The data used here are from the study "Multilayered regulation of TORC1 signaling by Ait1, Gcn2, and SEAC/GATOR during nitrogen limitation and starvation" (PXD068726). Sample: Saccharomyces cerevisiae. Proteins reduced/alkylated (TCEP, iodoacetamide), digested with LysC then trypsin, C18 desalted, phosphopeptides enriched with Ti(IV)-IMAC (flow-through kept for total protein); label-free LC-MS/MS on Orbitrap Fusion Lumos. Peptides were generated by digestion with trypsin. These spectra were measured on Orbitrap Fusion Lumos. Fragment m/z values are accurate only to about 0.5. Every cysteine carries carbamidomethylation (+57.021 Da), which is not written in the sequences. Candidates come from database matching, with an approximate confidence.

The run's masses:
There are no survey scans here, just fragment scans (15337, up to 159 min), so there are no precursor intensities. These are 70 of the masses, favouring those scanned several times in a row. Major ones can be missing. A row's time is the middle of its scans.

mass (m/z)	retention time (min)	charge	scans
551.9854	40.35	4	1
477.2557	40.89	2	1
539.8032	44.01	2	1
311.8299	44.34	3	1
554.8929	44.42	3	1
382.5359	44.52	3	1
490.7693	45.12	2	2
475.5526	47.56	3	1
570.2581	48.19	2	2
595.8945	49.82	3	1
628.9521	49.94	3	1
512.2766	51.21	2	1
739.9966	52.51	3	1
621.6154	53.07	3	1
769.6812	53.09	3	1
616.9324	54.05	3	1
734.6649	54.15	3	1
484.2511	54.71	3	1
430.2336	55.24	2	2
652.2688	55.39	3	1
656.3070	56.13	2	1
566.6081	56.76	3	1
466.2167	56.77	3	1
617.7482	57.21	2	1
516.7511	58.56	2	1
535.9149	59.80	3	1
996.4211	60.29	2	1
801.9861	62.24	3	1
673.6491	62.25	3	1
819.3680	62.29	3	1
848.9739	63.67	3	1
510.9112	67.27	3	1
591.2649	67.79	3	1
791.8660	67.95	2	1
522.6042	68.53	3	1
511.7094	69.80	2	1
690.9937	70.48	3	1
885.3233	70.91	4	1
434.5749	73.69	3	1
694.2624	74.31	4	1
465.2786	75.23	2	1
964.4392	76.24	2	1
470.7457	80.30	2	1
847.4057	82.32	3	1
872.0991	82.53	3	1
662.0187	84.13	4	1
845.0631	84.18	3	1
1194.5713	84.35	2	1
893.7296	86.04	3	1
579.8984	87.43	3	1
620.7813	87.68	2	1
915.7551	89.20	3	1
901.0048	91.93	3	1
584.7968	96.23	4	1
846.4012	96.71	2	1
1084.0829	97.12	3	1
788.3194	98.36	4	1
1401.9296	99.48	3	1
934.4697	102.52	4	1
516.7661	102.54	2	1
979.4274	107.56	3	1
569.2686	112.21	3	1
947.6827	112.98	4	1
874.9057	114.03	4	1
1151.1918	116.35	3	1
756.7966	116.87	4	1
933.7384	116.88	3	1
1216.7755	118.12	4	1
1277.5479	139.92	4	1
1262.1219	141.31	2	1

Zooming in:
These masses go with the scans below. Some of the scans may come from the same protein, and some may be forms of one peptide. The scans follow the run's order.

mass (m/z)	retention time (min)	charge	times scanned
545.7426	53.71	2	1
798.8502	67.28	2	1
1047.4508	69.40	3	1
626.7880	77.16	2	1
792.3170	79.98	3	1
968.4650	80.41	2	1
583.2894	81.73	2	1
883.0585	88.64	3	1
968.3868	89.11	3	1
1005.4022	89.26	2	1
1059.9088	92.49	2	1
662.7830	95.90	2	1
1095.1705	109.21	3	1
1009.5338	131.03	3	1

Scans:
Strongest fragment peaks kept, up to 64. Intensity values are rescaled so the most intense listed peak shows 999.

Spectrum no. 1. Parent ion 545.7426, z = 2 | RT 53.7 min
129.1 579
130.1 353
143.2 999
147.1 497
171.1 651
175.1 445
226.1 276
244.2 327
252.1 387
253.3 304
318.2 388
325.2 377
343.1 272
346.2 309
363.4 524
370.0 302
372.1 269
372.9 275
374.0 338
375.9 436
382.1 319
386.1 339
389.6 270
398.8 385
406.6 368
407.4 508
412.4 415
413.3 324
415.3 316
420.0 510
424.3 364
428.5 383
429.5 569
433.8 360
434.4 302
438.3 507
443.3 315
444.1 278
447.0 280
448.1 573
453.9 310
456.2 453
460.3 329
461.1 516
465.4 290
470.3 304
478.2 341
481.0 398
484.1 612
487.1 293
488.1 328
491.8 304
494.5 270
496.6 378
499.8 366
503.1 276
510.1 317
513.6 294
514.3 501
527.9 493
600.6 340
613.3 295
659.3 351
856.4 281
Proposed sequence: KFSNGGASS[+79.9663]R
Posterior probability: 55%
Also possible: KFSNGGAS[+79.9663]SR 10%; KFS[+79.9663]NGGASSR 10%; something else 25%
Identified fragments for the first candidate:
  175.1 y1
  244.2 y2-H3PO4
  363.4 b3
  496.6 p-H3PO4++

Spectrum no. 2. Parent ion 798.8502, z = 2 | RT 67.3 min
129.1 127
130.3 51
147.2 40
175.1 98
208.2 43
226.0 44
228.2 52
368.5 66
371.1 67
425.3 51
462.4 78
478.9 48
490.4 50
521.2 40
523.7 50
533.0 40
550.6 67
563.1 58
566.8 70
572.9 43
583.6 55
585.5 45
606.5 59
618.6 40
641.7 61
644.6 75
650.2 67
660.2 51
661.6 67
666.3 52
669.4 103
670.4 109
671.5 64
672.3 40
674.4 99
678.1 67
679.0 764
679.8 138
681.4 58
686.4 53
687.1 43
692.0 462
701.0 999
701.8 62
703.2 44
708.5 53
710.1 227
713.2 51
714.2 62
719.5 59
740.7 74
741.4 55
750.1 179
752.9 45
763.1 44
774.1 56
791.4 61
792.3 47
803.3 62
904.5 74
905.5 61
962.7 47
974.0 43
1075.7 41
Proposed sequence: no peptide assigned

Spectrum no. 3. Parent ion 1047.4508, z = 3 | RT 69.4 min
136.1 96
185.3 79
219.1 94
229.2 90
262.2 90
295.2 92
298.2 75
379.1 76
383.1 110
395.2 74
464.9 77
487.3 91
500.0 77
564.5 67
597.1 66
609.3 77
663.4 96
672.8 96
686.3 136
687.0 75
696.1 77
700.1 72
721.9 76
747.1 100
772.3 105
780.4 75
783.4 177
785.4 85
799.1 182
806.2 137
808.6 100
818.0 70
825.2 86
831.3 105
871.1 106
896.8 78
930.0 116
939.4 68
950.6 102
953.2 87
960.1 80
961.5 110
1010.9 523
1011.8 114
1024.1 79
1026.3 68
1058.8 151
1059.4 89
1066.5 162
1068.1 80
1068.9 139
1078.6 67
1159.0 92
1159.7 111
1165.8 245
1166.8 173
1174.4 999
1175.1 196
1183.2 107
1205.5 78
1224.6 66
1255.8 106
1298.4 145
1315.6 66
Proposed sequence: no reliable match

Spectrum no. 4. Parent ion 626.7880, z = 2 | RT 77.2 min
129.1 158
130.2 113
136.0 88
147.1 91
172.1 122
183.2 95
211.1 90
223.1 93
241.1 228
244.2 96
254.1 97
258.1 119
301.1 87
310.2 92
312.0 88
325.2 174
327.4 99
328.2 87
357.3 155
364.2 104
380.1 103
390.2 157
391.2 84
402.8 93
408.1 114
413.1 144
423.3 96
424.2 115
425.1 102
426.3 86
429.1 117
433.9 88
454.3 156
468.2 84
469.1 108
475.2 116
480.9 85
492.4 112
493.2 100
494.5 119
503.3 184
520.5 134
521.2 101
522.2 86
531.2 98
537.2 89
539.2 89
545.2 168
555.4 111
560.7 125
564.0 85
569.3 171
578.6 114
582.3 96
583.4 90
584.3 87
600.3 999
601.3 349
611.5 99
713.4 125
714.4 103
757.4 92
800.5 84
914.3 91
Proposed sequence: NGS[+79.9663]NSLPLNEK
Posterior probability: 99%
Identified fragments:
  129.1 y1-H2O
  147.1 y1
  172.1 b2
  241.1 b3-H3PO4
  258.1 y2-H2O
  357.3 y6++
  390.2 y3
  503.3 y4
  582.3 y5-H2O
  600.3 y5
  601.3 y5 M+1
  713.4 y6
  800.5 y7
  914.3 y8

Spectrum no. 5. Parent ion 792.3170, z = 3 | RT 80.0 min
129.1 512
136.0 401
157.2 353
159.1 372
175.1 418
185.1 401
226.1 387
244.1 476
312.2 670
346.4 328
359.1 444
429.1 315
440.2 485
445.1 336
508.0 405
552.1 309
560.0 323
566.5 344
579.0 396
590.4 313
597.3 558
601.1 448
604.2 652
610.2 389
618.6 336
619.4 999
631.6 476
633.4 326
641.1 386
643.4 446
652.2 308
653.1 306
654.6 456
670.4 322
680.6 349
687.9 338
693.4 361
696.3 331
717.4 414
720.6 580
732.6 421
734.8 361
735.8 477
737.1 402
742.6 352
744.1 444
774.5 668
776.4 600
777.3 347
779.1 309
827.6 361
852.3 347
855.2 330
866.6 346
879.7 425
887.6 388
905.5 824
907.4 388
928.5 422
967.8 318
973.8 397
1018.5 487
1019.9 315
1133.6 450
Proposed sequence: SNEGES[+79.9663]TNVDQDIEGDEYHR as its M+1 isotope
Posterior probability: 40%
Also possible: S[+79.9663]NEGESTNVDQDIEGDEYHR as its M+1 isotope 25%; SNEGEST[+79.9663]NVDQDIEGDEYHR as its M+1 isotope 25%
Identified fragments for the first candidate:
  136.0 immonium Y
  175.1 y1
  312.2 y2
  604.2 y4
  631.6 y10++
  776.4 y6
  777.3 y6 M+1
  905.5 y7
  1018.5 y8
  1133.6 y9

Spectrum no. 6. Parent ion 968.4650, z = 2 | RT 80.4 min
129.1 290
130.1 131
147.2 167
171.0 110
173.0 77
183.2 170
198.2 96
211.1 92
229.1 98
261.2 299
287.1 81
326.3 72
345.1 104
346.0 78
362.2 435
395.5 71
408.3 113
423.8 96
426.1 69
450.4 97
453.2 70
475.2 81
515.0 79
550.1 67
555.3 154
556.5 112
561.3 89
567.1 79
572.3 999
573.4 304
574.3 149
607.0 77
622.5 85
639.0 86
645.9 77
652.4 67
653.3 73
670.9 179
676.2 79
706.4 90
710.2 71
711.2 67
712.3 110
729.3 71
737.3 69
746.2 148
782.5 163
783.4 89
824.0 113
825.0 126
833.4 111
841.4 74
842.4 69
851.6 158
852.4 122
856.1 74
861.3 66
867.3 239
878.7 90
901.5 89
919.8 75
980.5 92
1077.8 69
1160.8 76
Proposed sequence: TANNDDDIKS[+79.9663]PIPITNK
Posterior probability: 99%
Identified fragments:
  129.1 y1-H2O
  147.2 y1
  173.0 b2
  261.2 y2
  287.1 b3
  362.2 y3
  475.2 y4 or y8++
  555.3 y5-NH3
  572.3 y5
  573.4 y5 M+1
  653.3 y11++
  729.3 b7-NH3
  746.2 b7
  782.5 y7
  783.4 y7 M+1
  833.4 y15-H3PO4++
  841.4 b8-H2O
  851.6 y8-H3PO4

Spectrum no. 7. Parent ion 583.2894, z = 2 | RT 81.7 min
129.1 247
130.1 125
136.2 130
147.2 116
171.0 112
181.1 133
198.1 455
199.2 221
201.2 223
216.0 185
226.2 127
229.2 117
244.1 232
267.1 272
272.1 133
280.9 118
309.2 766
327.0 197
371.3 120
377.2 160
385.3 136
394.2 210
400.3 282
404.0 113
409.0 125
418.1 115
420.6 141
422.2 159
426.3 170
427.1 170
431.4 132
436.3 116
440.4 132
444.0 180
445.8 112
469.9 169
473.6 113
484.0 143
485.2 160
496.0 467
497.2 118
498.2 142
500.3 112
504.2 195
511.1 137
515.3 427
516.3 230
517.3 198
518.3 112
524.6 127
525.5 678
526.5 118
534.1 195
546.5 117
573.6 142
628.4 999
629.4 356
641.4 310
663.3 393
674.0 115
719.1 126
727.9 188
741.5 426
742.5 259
Proposed sequence: [+42.0106]-SS[+79.9663]QIIDRPK
Posterior probability: 70%
Also possible: [+42.0106]-S[+79.9663]SQIIDRPK 30%
Identified fragments for the first candidate:
  129.1 y1-H2O
  147.2 y1
  226.2 y2-H2O
  244.1 y2
  371.3 y6++
  400.3 y3
  515.3 y4
  628.4 y5
  629.4 y5 M+1
  741.5 y6
  742.5 y6 M+1

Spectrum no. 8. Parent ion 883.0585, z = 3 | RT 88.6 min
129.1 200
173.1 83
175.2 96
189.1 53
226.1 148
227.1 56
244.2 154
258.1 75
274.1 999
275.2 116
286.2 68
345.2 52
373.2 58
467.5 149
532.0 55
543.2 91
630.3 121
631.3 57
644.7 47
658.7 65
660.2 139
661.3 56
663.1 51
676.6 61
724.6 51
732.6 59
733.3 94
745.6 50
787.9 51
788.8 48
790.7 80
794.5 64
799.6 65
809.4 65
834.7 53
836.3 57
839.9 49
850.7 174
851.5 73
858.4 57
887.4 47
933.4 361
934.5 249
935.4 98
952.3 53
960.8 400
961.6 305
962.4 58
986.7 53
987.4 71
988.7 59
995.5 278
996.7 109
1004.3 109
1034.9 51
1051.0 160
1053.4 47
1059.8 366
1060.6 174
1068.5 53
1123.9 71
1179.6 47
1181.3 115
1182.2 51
Proposed sequence: STDKES[+79.9663]PNEDREFVPCSSLDVR
Posterior probability: 90%
Also possible: S[+79.9663]TDKESPNEDREFVPCSSLDVR 5%
Identified fragments for the first candidate:
  175.2 y1
  189.1 b2
  274.1 y2
  467.5 y8++
  543.2 b5-H2O or b10-H3PO4++
  630.3 b6-H3PO4
  631.3 b6-H3PO4 M+1
  733.3 y12++ or y18-H2O+++
  836.3 y7
  850.7 p-H3PO4+++
  933.4 y8
  934.5 y8 M+1
  960.8 y16++
  1059.8 y18-H3PO4++
  1068.5 b9
  1179.6 y10
  1181.3 y20-H3PO4++

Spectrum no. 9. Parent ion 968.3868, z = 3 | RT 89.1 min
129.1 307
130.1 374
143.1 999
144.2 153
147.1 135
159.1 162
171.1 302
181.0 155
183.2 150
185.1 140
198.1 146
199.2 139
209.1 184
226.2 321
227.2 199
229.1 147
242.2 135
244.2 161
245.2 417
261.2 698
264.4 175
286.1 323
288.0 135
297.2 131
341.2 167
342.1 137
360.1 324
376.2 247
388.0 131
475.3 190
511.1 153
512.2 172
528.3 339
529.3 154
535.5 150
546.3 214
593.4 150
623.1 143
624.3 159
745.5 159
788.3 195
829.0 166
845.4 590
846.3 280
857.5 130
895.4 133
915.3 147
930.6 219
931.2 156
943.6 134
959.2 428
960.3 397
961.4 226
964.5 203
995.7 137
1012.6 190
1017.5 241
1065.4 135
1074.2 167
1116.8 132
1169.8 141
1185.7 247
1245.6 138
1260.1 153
Proposed sequence: GLDEDEDDGWS[+79.9663]DEDESNNRVAVDNK
Posterior probability: 98%
Identified fragments:
  129.1 y1-H2O
  130.1 y1-NH3
  143.1 a2
  147.1 y1
  159.1 immonium W
  171.1 b2
  261.2 y2
  286.1 b3
  376.2 y3
  475.3 y4
  512.2 b5-H2O
  528.3 y5-H2O
  546.3 y5
  745.5 y13++
  845.4 b15-H3PO4++
  930.6 y16-H3PO4++
  959.2 y17-H3PO4++
  1012.6 y9-NH3
  1065.4 y18++
  1074.2 y19-H3PO4++
  1245.6 y11

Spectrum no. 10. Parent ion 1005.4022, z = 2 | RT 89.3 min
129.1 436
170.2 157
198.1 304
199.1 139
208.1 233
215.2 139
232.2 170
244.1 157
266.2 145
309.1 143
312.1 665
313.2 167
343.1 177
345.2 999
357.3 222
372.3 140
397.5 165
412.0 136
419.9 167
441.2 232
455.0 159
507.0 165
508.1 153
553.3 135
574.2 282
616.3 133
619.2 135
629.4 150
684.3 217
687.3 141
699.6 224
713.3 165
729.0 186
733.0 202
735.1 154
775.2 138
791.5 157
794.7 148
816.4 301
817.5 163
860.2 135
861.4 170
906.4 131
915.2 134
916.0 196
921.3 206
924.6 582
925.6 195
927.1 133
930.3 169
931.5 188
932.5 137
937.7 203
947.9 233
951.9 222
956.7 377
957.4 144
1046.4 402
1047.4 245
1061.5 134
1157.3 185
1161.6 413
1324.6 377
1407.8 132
Proposed sequence: S[+79.9663]KNEM[+15.9949]YDDDELNDLGR
Posterior probability: 95%
Identified fragments:
  198.1 b2-H3PO4
  215.2 y2-NH3
  232.2 y2
  312.1 b3-H3PO4
  345.2 y3
  441.2 b4-H3PO4
  574.2 y5
  687.3 y6
  816.4 y7
  817.5 y7 M+1
  931.5 y8
  932.5 y8 M+1
  956.7 p-H3PO4++
  1046.4 y9
  1047.4 y9 M+1
  1161.6 y10
  1324.6 y11

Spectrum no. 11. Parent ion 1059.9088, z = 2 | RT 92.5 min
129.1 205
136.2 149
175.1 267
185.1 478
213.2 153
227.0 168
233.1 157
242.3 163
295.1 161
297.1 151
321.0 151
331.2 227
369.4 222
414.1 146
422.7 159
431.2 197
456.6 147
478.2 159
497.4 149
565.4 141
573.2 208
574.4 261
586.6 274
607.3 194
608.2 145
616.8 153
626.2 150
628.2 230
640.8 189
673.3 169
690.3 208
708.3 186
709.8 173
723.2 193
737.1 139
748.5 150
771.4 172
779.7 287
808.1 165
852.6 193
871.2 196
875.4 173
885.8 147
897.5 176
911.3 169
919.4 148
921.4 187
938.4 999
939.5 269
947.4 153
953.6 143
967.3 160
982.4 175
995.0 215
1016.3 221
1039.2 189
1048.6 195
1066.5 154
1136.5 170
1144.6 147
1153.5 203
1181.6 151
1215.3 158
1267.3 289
Proposed sequence: EYS[+79.9663]DNYNNTPSFESSER
Posterior probability: 50%
Also possible: EY[+79.9663]SDNYNNTPSFESSER 30%; EYSDNY[+79.9663]NNTPSFESSER 15%
Identified fragments for the first candidate:
  136.2 immonium Y
  175.1 y1
  478.2 y4
  607.3 y5
  921.4 y8-NH3
  938.4 y8
  939.5 y8 M+1
  1153.5 y10

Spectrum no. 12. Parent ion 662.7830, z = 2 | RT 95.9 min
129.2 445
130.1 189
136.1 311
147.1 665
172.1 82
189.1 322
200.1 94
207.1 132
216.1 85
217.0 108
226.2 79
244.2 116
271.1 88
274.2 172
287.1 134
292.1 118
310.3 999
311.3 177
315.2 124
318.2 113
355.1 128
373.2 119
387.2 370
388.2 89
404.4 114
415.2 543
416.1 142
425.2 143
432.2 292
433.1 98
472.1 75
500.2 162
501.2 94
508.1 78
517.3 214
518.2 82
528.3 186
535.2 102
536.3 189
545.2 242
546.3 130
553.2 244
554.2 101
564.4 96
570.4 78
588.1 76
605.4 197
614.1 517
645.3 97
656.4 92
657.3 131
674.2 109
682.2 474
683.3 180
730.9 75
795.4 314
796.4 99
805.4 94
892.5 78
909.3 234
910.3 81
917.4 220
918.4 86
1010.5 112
Proposed sequence: S[+79.9663]FTNIEQDYK
Posterior probability: 99%
Identified fragments:
  136.1 immonium Y
  147.1 y1
  217.0 b2-H3PO4
  287.1 a2
  292.1 y2-H2O
  310.3 y2
  425.2 y3
  432.2 b4-H3PO4
  433.1 b4-H3PO4 M+1
  535.2 y4-H2O
  545.2 b5-H3PO4
  553.2 y4
  554.2 y4 M+1
  570.4 y9-H2O++
  614.1 p-H3PO4++
  674.2 b6-H3PO4
  682.2 y5
  683.3 y5 M+1
  795.4 y6
  796.4 y6 M+1
  892.5 y7-NH3
  909.3 y7
  910.3 y7 M+1
  917.4 b8-H3PO4
  918.4 b8-H3PO4 M+1
  1010.5 y8

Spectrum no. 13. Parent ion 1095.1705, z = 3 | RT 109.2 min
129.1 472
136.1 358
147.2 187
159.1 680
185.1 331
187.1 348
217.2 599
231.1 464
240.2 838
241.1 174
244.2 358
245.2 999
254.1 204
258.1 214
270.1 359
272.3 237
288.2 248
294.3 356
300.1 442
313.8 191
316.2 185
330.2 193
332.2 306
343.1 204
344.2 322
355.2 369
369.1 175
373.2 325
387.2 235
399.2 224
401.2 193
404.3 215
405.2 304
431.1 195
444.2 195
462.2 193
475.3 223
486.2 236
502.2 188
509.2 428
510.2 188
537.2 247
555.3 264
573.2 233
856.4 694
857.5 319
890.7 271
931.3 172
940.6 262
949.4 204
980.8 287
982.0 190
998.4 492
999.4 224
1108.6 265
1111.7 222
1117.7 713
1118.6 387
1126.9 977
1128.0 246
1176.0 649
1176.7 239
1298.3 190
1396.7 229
Proposed sequence: SVTESSPFVPSSTPTPVDDRSSS[+79.9663]PSYSQFK
Posterior probability: 35%
Also possible: SVTESSPFVPSST[+79.9663]PTPVDDRSSSPSYSQFK 20%; SVTESSPFVPSSTPTPVDDRSS[+79.9663]SPSYSQFK 5%; SVTESSPFVPSS[+79.9663]TPTPVDDRSSSPSYSQFK 5%; something else 35%
Identified fragments for the first candidate:
  129.1 y1-H2O
  136.1 immonium Y
  147.2 y1
  159.1 a2
  187.1 b2
  270.1 b3-H2O
  288.2 b3
  294.3 y2
  399.2 b4-H2O
  404.3 y3-H2O
  405.2 y3-NH3
  486.2 b5-H2O
  509.2 y4
  510.2 y4 M+1
  573.2 b6-H2O
  856.4 y7
  857.5 y7 M+1
  890.7 y15++
  940.6 y17-H3PO4++
  1126.9 y20++

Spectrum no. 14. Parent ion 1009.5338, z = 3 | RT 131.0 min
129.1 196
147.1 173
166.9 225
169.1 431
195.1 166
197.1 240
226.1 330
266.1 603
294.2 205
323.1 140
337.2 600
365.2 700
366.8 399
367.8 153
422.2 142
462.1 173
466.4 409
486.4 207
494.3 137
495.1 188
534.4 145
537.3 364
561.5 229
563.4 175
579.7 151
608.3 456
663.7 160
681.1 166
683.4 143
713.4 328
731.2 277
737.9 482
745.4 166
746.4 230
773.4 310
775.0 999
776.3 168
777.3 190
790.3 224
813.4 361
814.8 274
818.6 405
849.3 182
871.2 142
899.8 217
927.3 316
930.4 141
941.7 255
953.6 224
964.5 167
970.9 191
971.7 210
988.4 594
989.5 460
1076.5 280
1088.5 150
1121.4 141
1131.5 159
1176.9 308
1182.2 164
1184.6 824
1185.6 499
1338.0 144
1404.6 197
Proposed sequence: APPVTAAPLPSVT[+79.9663]PVPPAVPVPQANTSNEK
Posterior probability: 65%
Also possible: APPVTAAPLPS[+79.9663]VTPVPPAVPVPQANTSNEK 20%
Identified fragments for the first candidate:
  129.1 y1-H2O
  147.1 y1
  169.1 b2
  266.1 b3
  337.2 a4
  365.2 b4
  537.3 b6
  608.3 b7
  745.4 y7-H2O
  746.4 y7-NH3
  775.0 y15++
  970.9 b20++ or b21-H3PO4++
  988.4 y9
  989.5 y9 M+1
  1184.6 y11
  1185.6 y11 M+1

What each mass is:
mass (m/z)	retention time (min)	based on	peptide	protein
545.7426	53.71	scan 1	KFSNGGASS[+79.9663]R (uncertain)	GET2, if the peptide is right
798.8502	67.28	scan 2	unassigned	-
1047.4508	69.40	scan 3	unassigned	-
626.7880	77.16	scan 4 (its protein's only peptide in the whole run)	NGS[+79.9663]NSLPLNEK	SPO14 (rests on one peptide)
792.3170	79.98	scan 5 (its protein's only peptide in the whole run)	SNEGES[+79.9663]TNVDQDIEGDEYHR as its M+1 isotope (site uncertain)	SPO14 (rests on one peptide)
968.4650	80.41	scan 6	TANNDDDIKS[+79.9663]PIPITNK	BLM10
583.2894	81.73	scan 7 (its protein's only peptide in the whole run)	[+42.0106]-SS[+79.9663]QIIDRPK (site uncertain)	SMD2 (rests on one peptide)
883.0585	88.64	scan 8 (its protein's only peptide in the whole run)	STDKES[+79.9663]PNEDREFVPCSSLDVR (site uncertain)	SDP1 (rests on one peptide)
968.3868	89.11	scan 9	GLDEDEDDGWS[+79.9663]DEDESNNRVAVDNK	PAN1
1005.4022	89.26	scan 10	S[+79.9663]KNEM[+15.9949]YDDDELNDLGR	NHA1
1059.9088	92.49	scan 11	EYS[+79.9663]DNYNNTPSFESSER (site uncertain)	NHA1
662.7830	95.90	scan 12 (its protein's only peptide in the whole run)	S[+79.9663]FTNIEQDYK	ATG20 (rests on one peptide)
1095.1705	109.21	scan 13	SVTESSPFVPSSTPTPVDDRSSS[+79.9663]PSYSQFK (only a guess)	PAN1, if the peptide is right
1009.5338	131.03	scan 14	APPVTAAPLPSVT[+79.9663]PVPPAVPVPQANTSNEK (site uncertain)	PAN1

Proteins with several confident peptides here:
- Scans 4 and 5: 2 peptides of Phospholipase D1 (SPO14, P36126). These scans cover residues 1445-1475 of its 1683 residues.
- Scans 9 and 14: 2 peptides of Actin cytoskeleton-regulatory complex protein PAN1 (PAN1, P32521). These scans cover residues 1271-1295 and 1309-1338 of its 1480 residues. Scan 13 may belong here too.
- Scans 10 and 11: 2 peptides of Na(+)/H(+) antiporter (NHA1, Q99271). These scans cover residues 568-583 and 627-643 of its 985 residues.